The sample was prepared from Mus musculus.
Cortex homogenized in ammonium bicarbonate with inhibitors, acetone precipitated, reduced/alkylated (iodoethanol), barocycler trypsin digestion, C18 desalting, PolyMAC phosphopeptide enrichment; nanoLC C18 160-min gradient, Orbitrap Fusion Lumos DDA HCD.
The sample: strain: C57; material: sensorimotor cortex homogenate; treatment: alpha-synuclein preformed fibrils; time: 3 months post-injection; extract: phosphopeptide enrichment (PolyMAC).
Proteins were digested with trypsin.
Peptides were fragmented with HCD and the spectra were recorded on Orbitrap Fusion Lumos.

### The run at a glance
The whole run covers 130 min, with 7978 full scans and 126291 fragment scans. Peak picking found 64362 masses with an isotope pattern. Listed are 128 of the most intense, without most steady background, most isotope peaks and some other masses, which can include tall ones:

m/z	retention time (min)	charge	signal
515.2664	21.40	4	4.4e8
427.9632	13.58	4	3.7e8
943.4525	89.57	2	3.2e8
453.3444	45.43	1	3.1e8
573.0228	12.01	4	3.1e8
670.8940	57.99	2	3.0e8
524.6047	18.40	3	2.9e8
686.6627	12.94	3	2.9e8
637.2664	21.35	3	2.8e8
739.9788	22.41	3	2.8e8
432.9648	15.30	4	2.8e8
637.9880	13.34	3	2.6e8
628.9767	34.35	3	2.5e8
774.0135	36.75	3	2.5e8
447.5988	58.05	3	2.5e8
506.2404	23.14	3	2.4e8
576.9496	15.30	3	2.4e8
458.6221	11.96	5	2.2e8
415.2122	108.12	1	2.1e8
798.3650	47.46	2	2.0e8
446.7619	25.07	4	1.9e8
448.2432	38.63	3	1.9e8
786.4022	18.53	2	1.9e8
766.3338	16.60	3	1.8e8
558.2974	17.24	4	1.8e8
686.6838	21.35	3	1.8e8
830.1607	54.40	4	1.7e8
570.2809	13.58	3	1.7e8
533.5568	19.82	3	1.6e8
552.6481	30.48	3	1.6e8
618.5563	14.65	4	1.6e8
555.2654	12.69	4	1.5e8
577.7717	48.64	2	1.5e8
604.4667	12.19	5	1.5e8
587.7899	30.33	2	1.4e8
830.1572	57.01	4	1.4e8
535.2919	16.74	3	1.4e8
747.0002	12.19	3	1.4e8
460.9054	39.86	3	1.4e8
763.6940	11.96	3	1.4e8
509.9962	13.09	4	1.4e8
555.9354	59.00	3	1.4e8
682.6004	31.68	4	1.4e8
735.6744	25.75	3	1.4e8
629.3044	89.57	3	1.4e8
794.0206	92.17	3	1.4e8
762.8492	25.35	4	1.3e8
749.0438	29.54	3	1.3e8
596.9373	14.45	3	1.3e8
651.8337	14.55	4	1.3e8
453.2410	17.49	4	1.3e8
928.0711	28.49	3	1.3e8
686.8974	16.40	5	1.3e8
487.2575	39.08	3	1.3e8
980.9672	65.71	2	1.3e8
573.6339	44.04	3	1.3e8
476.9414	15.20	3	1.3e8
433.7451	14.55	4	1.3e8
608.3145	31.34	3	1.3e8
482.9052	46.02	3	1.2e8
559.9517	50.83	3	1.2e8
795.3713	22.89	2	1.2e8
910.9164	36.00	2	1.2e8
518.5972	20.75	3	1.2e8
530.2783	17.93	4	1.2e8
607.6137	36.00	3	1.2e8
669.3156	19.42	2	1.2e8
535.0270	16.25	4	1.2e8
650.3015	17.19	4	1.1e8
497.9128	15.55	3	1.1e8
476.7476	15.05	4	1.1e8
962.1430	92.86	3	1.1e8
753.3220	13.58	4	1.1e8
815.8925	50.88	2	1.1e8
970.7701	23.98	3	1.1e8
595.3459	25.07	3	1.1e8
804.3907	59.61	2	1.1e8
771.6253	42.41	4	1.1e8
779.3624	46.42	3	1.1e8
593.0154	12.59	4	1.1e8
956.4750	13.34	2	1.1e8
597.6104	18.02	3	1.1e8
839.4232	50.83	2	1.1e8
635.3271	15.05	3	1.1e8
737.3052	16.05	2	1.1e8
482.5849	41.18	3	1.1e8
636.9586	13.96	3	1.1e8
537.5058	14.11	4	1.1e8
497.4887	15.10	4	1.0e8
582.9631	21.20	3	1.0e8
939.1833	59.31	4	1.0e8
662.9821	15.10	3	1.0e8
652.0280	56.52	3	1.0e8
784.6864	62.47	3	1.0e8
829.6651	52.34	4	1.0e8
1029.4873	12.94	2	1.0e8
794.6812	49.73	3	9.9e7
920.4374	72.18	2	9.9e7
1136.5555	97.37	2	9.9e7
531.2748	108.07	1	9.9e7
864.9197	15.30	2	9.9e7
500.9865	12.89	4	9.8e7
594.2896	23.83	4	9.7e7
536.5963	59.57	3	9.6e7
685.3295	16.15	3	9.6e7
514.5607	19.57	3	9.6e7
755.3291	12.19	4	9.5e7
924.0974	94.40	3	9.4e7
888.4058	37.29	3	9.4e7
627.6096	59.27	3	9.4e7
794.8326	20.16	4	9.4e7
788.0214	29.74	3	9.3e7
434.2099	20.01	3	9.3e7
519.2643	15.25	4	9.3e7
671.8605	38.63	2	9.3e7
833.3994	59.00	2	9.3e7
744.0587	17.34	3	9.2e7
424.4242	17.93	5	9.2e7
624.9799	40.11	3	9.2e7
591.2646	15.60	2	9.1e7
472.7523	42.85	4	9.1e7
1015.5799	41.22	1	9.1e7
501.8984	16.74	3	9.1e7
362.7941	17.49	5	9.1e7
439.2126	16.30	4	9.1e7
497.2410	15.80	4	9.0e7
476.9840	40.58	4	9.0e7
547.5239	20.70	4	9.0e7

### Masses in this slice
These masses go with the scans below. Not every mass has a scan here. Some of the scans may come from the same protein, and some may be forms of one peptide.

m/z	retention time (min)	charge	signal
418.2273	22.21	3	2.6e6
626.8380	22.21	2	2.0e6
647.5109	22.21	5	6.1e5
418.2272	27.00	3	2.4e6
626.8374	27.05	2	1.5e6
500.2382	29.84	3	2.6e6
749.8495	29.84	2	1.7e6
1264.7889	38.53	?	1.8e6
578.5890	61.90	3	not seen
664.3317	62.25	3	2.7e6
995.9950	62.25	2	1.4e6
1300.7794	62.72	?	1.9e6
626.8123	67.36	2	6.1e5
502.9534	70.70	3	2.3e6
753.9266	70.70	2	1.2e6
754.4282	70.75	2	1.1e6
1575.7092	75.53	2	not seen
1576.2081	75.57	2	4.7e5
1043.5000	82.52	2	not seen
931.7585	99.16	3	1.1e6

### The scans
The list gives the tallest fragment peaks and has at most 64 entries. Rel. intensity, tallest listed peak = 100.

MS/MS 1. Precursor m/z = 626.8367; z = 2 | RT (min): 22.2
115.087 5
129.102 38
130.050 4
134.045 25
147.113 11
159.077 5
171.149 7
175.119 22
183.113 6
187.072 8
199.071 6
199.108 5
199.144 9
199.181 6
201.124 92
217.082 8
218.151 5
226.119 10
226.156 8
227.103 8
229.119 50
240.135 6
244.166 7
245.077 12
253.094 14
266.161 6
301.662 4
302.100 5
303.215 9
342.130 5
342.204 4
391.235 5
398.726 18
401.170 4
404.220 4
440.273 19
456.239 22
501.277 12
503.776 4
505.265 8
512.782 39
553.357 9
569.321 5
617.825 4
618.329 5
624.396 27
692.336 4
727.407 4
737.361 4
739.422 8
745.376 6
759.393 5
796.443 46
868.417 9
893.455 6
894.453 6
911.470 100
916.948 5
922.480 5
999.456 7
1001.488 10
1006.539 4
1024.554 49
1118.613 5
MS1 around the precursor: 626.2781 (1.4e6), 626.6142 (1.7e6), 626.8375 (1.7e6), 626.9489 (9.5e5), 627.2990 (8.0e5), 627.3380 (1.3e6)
Annotated peaks:
y1: 175.12
y2: 303.22
y3: 440.27
y4: 553.36
y5: 624.40
y6: 739.42
y7: 796.44
y7²⁺: 398.73
y8: 911.47
y8²⁺: 456.24
y9: 1024.55
y9²⁺: 512.78
y10²⁺: 569.32
b2: 229.12
b3: 342.20
y8-H2O: 893.46
y8-NH3: 894.45
y9-H2O: 1006.54
y9-H2O²⁺: 503.78
a2: 201.12
p-NH3²⁺: 618.33
internal DA-CO: 159.08
internal DA: 187.07
internal HK: 266.16
internal IN[Deamidated]GD: 401.17
First choice: DIIN[Deamidated]GDAIHKR - near certain

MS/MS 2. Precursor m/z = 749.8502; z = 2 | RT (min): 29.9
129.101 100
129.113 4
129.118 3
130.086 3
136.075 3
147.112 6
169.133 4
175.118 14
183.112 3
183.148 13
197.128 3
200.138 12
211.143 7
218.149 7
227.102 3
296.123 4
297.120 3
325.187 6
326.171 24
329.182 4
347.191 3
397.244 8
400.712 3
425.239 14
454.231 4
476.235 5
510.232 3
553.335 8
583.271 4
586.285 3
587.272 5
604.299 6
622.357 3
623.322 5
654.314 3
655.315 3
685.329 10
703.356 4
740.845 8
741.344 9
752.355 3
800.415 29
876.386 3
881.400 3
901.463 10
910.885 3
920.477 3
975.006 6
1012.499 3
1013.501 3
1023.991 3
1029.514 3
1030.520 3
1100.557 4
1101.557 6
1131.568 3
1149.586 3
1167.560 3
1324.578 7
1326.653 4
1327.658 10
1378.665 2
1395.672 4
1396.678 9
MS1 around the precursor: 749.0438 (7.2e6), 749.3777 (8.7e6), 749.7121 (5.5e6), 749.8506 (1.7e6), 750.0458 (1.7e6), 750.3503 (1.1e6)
Annotated peaks:
y1: 175.12
y4: 510.23
y5: 623.32
y6: 752.36
y7: 881.40
y11²⁺: 685.33
b7: 876.39
b11: 1324.58
b3-H2O: 297.12
p-H2O²⁺: 740.85
p-NH3²⁺: 741.34
imm R: 129.11
imm Y: 136.08
First choice: EGQFREELGYDR - near certain

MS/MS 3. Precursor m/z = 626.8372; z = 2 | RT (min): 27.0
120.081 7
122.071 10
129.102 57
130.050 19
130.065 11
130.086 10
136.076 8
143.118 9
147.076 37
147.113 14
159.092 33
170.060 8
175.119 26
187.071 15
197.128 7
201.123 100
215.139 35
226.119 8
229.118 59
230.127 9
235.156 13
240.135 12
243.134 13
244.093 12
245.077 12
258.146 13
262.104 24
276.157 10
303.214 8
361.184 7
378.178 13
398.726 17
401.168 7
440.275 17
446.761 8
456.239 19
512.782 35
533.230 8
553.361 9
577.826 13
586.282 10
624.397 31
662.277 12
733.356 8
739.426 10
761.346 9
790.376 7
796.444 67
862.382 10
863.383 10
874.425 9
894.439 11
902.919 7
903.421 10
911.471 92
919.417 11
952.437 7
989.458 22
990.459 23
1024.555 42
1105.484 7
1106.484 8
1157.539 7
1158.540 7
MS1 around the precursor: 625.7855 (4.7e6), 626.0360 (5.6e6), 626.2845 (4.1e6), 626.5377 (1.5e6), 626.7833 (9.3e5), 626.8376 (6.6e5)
Same precursor as scan 1, but 5 min later. Shared peaks include that scan's y5, y6, y7, y7²⁺, y8, y8²⁺, y9 and y9²⁺.
Annotated peaks:
y1: 175.12
y2: 303.21
y3: 440.28
y4: 553.36
y5: 624.40
y6: 739.43
y7: 796.44
y7²⁺: 398.73
y8: 911.47
y8²⁺: 456.24
y9: 1024.56
y9²⁺: 512.78
b2: 229.12
y8-NH3: 894.44
a2: 201.12
internal DA: 187.07
internal GDA: 244.09
internal IN[Deamidated]GD: 401.17
First choice: DIIN[Deamidated]GDAIHKR - near certain

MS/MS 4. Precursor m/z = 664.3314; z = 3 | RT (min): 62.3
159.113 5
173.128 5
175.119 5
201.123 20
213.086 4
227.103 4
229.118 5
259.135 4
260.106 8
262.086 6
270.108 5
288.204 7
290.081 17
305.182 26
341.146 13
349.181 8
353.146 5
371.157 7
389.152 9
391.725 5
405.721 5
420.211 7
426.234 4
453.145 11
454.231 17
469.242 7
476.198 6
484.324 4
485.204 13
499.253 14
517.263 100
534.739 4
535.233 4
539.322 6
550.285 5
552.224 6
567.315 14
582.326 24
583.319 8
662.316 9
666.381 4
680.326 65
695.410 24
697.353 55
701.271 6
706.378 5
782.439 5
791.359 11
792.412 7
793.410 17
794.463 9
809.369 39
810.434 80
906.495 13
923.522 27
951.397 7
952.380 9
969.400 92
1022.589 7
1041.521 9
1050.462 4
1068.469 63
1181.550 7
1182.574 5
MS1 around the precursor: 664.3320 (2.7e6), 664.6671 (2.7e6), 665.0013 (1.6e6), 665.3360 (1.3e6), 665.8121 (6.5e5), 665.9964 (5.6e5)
Annotated peaks:
y3: 305.18
y4: 420.21
y5: 517.26
y5²⁺: 259.14
y6: 680.33
y7: 809.37
y8: 969.40
y8²⁺: 485.20
y9: 1068.47
y9²⁺: 534.74
y10: 1181.55
b2: 229.12
b6: 697.35
b6²⁺: 349.18
b7: 810.43
b7²⁺: 405.72
b8: 923.52
b9: 1022.59
y5-H2O: 499.25
y6-H2O: 662.32
y7-H2O: 791.36
y8-H2O: 951.40
y8-NH3: 952.38
y8-H2O²⁺: 476.20
y9-H2O: 1050.46
b7-NH3: 793.41
b8-NH3: 906.50
a2: 201.12
a7: 782.44
internal PD: 213.09
internal PE: 227.10
internal VC[Carbamidomethyl]: 260.11
internal C[Carbamidomethyl]E-CO: 262.09
internal PDG: 270.11
internal C[Carbamidomethyl]E: 290.08
internal PEN: 341.15
internal PDGT: 371.16
internal VC[Carbamidomethyl]E: 389.15
internal C[Carbamidomethyl]EY: 453.15
internal PENL: 454.23
internal KPEN: 469.24
internal PENLL: 567.32
internal PENLLV: 666.38
First choice: DIKPENLLVC[Carbamidomethyl]EYPDGTK - near certain

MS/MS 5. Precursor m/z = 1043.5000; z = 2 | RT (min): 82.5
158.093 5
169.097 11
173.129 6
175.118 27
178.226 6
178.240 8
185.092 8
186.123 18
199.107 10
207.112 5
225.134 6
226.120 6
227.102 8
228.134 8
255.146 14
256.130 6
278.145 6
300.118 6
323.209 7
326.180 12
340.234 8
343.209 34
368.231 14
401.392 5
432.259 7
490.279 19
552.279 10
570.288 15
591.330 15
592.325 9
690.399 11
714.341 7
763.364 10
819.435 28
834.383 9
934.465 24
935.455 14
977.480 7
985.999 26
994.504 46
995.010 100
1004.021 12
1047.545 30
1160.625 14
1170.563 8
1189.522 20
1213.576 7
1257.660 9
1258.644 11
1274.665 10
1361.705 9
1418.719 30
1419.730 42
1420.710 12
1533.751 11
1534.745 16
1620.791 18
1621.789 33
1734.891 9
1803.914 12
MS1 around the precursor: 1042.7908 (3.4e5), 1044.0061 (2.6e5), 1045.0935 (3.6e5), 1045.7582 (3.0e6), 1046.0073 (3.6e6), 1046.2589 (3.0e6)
Annotated peaks:
y1: 175.12
y3: 343.21
y4: 490.28
y5: 591.33
y6: 690.40
y7: 819.44
y8: 934.47
y9: 1047.55
y10: 1160.63
y11: 1274.67
y12: 1361.71
y13: 1418.72
y14: 1533.75
y15: 1620.79
b2: 186.12
y1-NH3: 158.09
y3-NH3: 326.18
y11-NH3: 1257.66
b2-NH3: 169.10
b3-H3PO4: 255.15
b4-H3PO4: 368.23
b6-H3PO4: 570.29
b8-H3PO4: 714.34
p-H3PO4²⁺: 994.50
internal NI: 228.13
p-H3PO4²⁺ 13C: 995.01
y13 13C: 1419.73
y14 13C: 1534.75
y15 13C: 1621.79
First choice: KGS[Phospho]ISDGSNILDEVTFPAR - very likely; or KGSIS[Phospho]DGSNILDEVTFPAR - long shot
Localization is not certain.

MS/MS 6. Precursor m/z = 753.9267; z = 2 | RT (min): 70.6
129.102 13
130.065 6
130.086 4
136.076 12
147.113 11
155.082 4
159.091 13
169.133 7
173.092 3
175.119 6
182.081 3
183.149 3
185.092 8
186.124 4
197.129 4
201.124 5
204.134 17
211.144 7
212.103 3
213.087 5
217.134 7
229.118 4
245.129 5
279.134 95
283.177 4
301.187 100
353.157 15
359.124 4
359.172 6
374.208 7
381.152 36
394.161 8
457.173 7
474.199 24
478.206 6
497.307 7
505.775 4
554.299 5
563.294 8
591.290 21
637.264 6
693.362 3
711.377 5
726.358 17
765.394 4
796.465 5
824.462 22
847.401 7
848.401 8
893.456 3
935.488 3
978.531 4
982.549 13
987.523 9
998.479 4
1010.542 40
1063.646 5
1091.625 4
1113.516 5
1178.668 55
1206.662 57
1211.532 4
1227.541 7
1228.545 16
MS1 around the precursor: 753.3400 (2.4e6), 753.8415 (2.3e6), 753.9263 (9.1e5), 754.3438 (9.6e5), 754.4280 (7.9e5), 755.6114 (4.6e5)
Annotated peaks:
y1: 147.11
y2: 204.13
y3: 301.19
y5: 497.31
y7: 796.47
b7: 711.38
b8: 824.46
b9: 1010.54
b9²⁺: 505.78
b10²⁺: 554.30
b11: 1206.66
y1-H2O: 129.10
y1-NH3: 130.09
y2-H2O: 186.12
y3-H2O: 283.18
b7-H2O: 693.36
a9: 982.55
a11: 1178.67
imm W: 159.09
First choice: DRGPVVSLWPVPGK - near certain
Another precursor seems to contribute: DAGHPLYPFNDPY, 2+, precursor 753.34. Ions: y1 182.08, y2 279.13, b4 381.15, y3 394.16, b5 478.21, b6 591.29, b9 998.48, b11 1227.54

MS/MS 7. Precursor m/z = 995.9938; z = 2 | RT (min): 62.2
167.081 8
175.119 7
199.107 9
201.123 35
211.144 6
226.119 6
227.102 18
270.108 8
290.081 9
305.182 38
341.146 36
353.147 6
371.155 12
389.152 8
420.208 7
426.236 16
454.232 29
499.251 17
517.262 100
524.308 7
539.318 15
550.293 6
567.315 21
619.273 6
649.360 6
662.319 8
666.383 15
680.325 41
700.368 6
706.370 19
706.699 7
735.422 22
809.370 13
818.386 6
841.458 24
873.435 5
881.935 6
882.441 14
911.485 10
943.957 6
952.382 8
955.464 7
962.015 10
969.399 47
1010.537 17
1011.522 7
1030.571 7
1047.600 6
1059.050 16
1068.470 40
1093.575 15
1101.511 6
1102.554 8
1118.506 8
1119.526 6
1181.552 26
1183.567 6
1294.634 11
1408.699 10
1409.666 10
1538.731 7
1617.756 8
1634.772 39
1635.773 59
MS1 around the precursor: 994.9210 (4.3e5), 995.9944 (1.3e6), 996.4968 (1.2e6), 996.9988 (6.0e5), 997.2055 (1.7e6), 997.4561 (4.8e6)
The same neutral mass as scan 4, in a different charge state and at about the same time. Shared peaks include scan 4's y3, y4, y5, y6, y7, y8, y9 and y10.
Annotated peaks:
y3: 305.18
y4: 420.21
y5: 517.26
y6: 680.33
y7: 809.37
y8: 969.40
y9: 1068.47
y10: 1181.55
y11: 1294.63
y14: 1634.77
y15²⁺: 881.94
y5-H2O: 499.25
y6-H2O: 662.32
y8-NH3: 952.38
y14-NH3: 1617.76
a2: 201.12
internal PE-CO: 199.11
internal PE: 227.10
internal PDG: 270.11
internal C[Carbamidomethyl]E: 290.08
internal PEN: 341.15
internal PDGT: 371.16
internal VC[Carbamidomethyl]E: 389.15
internal PENL: 454.23
internal PENLL: 567.32
internal PENLLV: 666.38
y14 13C: 1635.77
First choice: DIKPENLLVC[Carbamidomethyl]EYPDGTK - near certain

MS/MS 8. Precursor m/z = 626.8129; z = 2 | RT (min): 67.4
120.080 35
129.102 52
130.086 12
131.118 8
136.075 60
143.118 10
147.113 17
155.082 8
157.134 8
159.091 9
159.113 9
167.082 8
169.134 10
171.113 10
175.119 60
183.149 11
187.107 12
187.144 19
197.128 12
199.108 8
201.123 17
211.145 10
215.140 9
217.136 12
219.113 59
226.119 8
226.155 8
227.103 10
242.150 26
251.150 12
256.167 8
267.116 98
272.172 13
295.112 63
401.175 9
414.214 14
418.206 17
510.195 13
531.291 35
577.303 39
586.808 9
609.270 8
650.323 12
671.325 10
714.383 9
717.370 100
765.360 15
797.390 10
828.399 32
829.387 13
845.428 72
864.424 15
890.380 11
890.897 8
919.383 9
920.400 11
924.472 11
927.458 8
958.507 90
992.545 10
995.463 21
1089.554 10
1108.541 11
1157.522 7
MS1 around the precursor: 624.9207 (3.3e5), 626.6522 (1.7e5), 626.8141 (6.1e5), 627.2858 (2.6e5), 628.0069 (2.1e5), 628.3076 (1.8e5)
Annotated peaks:
y1: 175.12
y3: 418.21
y4: 531.29
y5: 717.37
y6: 845.43
y7: 958.51
y8: 1089.55
b2: 295.11
y3-NH3: 401.18
y6-NH3: 828.40
y6-H2O²⁺: 414.21
a2: 267.12
internal IQ: 242.15
imm Y: 136.08
imm W: 159.09
First choice: YMIQWIQDR - near certain

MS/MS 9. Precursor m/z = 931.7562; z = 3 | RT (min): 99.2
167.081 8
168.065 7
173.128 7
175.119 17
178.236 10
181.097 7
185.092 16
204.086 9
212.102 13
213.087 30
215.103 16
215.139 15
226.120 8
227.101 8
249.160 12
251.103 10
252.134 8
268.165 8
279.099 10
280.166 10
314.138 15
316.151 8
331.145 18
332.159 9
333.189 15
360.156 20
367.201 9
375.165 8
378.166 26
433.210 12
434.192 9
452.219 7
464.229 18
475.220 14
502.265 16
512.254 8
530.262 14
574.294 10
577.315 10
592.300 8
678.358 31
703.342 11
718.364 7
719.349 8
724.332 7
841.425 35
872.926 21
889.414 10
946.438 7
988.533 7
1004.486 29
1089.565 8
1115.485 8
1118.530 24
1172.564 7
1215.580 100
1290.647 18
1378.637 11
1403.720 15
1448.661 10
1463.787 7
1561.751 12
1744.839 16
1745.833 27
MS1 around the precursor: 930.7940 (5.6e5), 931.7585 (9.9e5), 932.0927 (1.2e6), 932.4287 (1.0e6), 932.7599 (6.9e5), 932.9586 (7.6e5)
Annotated peaks:
y1: 175.12
y3: 333.19
y4: 464.23
y5: 577.32
y6: 678.36
y7: 841.43
y8: 1004.49
y9: 1118.53
y10: 1215.58
y11: 1378.64
b2: 215.10
b3: 378.17
b5: 592.30
y12-H3PO4²⁺: 724.33
y15-H3PO4: 1744.84
y15-H3PO4²⁺: 872.93
b3-H2O: 360.16
b5-H2O: 574.29
internal PS-H2O: 167.08
internal PS: 185.09
internal PN: 212.10
internal PD: 213.09
internal LT: 215.14
internal DY-CO: 251.10
internal DY: 279.10
internal FPS: 332.16
internal YPN: 375.17
y15-H3PO4 13C: 1745.83
First choice: VDYLTPDFPSLS[Phospho]YPNYYTLMTGR - likely; or VDYLTPDFPS[Phospho]LSYPNYYTLMTGR - long shot
Localization is not certain.

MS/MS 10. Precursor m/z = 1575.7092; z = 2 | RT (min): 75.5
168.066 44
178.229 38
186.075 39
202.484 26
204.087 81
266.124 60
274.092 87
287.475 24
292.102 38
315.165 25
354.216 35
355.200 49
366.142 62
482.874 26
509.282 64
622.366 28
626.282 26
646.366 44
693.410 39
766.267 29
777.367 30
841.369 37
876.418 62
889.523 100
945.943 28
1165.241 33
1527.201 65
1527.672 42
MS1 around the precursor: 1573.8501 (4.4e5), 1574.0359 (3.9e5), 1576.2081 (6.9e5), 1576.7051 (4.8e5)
Annotated peaks:
y4: 509.28
y5: 622.37
y6: 693.41
y8: 889.52
b8: 876.42
y3-H2O: 354.22
y3-NH3: 355.20
internal TNV: 315.17
internal PVAIHQ: 646.37
First choice: LTESMTNVLEGDSMDQDVES[Phospho]PVAIHQPK - toss-up

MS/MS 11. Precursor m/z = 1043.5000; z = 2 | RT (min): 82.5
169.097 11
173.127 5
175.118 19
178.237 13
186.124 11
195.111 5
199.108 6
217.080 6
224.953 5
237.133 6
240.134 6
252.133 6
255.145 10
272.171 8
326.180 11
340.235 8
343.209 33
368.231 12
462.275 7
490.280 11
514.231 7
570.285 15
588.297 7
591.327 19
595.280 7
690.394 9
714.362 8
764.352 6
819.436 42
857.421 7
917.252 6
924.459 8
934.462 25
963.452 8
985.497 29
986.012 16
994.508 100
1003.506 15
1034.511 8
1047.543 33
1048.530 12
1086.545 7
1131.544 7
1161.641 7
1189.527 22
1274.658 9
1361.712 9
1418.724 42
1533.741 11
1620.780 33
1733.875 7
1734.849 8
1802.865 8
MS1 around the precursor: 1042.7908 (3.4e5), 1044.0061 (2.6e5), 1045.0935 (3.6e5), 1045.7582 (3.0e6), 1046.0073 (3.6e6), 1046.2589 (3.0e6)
Same precursor as scan 5 and at about the same time. Shared peaks include scan 5's y7, y8, y9, y11, y12, y13, y14 and y15.
Annotated peaks:
y1: 175.12
y3: 343.21
y4: 490.28
y5: 591.33
y6: 690.39
y7: 819.44
y8: 934.46
y9: 1047.54
y11: 1274.66
y12: 1361.71
y13: 1418.72
y14: 1533.74
y15: 1620.78
y16: 1733.88
b2: 186.12
y3-NH3: 326.18
y17-H3PO4: 1802.87
b2-NH3: 169.10
b3-H3PO4: 255.15
b4-H3PO4: 368.23
b6-H3PO4: 570.29
p-H3PO4²⁺: 994.51
p-H2O²⁺: 1034.51
First choice: KGS[Phospho]ISDGSNILDEVTFPAR - near certain

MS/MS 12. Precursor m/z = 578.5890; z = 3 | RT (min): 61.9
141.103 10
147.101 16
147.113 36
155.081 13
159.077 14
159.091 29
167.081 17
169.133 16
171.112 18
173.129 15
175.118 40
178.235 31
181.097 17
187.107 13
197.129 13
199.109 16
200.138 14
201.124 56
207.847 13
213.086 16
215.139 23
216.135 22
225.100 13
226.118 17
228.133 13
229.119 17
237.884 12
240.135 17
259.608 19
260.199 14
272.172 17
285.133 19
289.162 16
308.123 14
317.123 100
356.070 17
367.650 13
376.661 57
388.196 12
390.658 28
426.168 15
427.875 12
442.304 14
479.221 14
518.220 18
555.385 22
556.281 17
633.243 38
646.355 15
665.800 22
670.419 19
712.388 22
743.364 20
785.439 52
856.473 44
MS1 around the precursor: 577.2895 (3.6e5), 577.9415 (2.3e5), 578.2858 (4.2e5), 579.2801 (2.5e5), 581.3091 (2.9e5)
Annotated peaks:
y1: 147.11
y2: 260.20
b4: 518.22
b4²⁺: 259.61
b5: 633.24
b5²⁺: 317.12
b6²⁺: 390.66
b7²⁺: 426.17
y4-H3PO4: 442.30
y5-H3PO4: 555.39
y6-H3PO4: 670.42
y7-H3PO4: 785.44
y8-H3PO4: 856.47
b5-H2O²⁺: 308.12
First choice: HQHDDFADDIS[Phospho]LLK - near certain

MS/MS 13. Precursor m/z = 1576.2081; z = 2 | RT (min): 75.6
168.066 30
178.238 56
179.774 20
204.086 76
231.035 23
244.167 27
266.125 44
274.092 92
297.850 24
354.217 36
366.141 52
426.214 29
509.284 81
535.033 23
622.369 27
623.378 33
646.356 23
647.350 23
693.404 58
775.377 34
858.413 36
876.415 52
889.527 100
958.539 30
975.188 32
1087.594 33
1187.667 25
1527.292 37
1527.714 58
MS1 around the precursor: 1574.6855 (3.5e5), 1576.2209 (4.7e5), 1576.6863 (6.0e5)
Annotated peaks:
y2: 244.17
y4: 509.28
y5: 622.37
y6: 693.40
y8: 889.53
y13: 1527.71
b8: 876.42
y3-H2O: 354.22
y9-H3PO4: 958.54
y10-H3PO4: 1087.59
b8-H2O: 858.41
internal HQ: 266.13
y5 13C: 623.38
First choice: LTESMTNVLEGDSMDQDVES[Phospho]PVAIHQPK with an M+1 precursor - very likely

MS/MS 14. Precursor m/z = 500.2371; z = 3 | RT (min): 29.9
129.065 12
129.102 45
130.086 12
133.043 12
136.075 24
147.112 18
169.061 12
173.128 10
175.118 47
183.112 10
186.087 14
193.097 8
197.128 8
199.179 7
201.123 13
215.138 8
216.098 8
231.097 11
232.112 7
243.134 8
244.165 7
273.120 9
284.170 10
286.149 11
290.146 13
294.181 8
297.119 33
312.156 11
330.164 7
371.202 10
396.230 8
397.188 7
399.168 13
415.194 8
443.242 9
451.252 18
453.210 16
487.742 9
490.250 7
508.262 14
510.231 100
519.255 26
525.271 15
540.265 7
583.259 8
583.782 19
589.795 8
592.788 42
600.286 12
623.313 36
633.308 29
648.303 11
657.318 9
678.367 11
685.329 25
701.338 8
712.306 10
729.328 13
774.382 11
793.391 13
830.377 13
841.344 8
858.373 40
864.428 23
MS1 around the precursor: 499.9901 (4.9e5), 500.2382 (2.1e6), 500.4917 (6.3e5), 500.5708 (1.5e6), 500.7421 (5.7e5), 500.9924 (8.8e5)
The same neutral mass as scan 2, at another charge and at about the same time. The peaks in common include scan 2's y1, y4, y5 and y11²⁺.
Annotated peaks:
y1: 175.12
y2: 290.15
y3: 453.21
y4: 510.23
y5: 623.31
y8²⁺: 519.26
y9²⁺: 592.79
y11²⁺: 685.33
y2-NH3: 273.12
y9-H2O²⁺: 583.78
y10-NH3²⁺: 648.30
b2-H2O: 169.06
b3-H2O: 297.12
b5-H2O: 600.29
b6-H2O: 729.33
b7-H2O: 858.37
internal GQ: 186.09
internal EL-CO: 215.14
internal EL: 243.13
internal RE: 286.15
internal REE: 415.19
imm Y: 136.08
First choice: EGQFREELGYDR - near certain

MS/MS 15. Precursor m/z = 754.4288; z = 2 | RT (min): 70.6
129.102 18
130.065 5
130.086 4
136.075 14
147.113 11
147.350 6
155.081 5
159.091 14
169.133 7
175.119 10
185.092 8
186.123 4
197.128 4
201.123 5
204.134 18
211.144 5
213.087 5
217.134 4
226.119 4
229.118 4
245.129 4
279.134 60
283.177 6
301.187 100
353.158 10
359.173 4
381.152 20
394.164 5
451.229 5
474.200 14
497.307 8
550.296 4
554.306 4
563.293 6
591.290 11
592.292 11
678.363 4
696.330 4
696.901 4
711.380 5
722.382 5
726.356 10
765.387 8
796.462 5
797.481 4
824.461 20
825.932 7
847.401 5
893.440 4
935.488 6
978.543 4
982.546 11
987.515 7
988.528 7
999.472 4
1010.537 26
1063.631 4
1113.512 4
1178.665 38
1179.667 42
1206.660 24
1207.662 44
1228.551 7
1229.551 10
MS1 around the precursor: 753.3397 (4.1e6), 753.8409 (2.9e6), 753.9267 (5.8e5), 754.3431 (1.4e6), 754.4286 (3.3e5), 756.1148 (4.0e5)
Annotated peaks:
y1: 147.11
y2: 204.13
y3: 301.19
y5: 497.31
y7: 796.46
b7: 711.38
b8: 824.46
b9: 1010.54
b10²⁺: 554.31
b11: 1206.66
y1-H2O: 129.10
y1-NH3: 130.09
y2-H2O: 186.12
y3-H2O: 283.18
y10-H2O: 1063.63
a9: 982.55
a11: 1178.67
imm W: 159.09
a11 13C: 1179.67
b11 13C: 1207.66
First choice: DRGPVVSLWPVPGK with an M+1 precursor - near certain

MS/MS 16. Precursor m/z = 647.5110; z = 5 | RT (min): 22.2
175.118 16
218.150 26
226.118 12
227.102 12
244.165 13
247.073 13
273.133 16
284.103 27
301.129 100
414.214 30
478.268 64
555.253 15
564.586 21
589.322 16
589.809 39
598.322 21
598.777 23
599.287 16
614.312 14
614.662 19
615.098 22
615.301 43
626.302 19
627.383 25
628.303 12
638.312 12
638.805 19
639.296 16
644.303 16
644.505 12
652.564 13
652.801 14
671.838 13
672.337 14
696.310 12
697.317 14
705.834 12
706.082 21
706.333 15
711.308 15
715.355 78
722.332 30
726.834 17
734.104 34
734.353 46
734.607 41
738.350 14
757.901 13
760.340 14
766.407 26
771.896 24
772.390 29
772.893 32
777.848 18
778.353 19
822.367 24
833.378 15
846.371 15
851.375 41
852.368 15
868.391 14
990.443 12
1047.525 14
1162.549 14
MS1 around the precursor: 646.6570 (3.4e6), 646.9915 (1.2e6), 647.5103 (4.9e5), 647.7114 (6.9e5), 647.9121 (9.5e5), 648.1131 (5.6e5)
Annotated peaks:
y2: 218.15
y6: 627.38
y9²⁺: 478.27
y13²⁺: 671.84
y14²⁺: 715.36
y15²⁺: 771.90
b2: 301.13
b3: 414.21
b5: 628.30
b14²⁺: 777.85
b15²⁺: 846.37
b15³⁺: 564.59
b21³⁺: 760.34
a2: 273.13
y13²⁺ 13C: 672.34
b14²⁺ 13C: 778.35
First choice: YHLVDKEHDSGEGSHISGQSN[Deamidated]GRDPQALAK - very likely

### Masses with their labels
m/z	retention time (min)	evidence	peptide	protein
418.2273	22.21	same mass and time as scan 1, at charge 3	DIIN[Deamidated]GDAIHKR	Scai
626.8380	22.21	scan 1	DIIN[Deamidated]GDAIHKR	Scai
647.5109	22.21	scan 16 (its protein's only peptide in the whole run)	YHLVDKEHDSGEGSHISGQSN[Deamidated]GRDPQALAK	Ago1 (rests on one peptide)
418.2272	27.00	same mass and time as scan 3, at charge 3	DIIN[Deamidated]GDAIHKR	Scai
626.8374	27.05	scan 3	DIIN[Deamidated]GDAIHKR	Scai
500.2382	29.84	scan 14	EGQFREELGYDR	Mlc1
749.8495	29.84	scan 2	EGQFREELGYDR	Mlc1
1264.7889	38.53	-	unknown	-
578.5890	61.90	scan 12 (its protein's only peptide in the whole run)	HQHDDFADDIS[Phospho]LLK	Bace1 (rests on one peptide)
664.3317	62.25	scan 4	DIKPENLLVC[Carbamidomethyl]EYPDGTK	Dclk2
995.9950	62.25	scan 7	DIKPENLLVC[Carbamidomethyl]EYPDGTK	Dclk2
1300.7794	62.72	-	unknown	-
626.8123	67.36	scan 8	YMIQWIQDR	Enpp6
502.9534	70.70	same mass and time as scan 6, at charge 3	DRGPVVSLWPVPGK	Enpp6
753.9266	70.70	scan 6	DRGPVVSLWPVPGK	Enpp6
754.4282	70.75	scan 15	DRGPVVSLWPVPGK with an M+1 precursor	Enpp6
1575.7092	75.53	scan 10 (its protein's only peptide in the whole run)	LTESMTNVLEGDSMDQDVES[Phospho]PVAIHQPK (uncertain)	Kcnj6, if the peptide is right (rests on one peptide)
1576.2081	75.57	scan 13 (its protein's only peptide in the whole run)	LTESMTNVLEGDSMDQDVES[Phospho]PVAIHQPK with an M+1 precursor	Kcnj6 (rests on one peptide)
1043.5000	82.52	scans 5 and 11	KGS[Phospho]ISDGSNILDEVTFPAR	Mlc1
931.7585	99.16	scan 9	VDYLTPDFPSLS[Phospho]YPNYYTLMTGR (site uncertain)	Enpp6

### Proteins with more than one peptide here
- Scans 2, 5, 11 and 14: 2 peptides of Membrane protein MLC1 (Mlc1, Q8VHK5). These scans cover residues 4-15 and 181-199 of its 382 residues.
- Scans 6, 8, 9 and 15: 3 peptides of Glycerophosphocholine cholinephosphodiesterase ENPP6 (Enpp6, Q8BGN3). These scans cover residues 60-82, 219-227 and 269-282 of its 440 residues.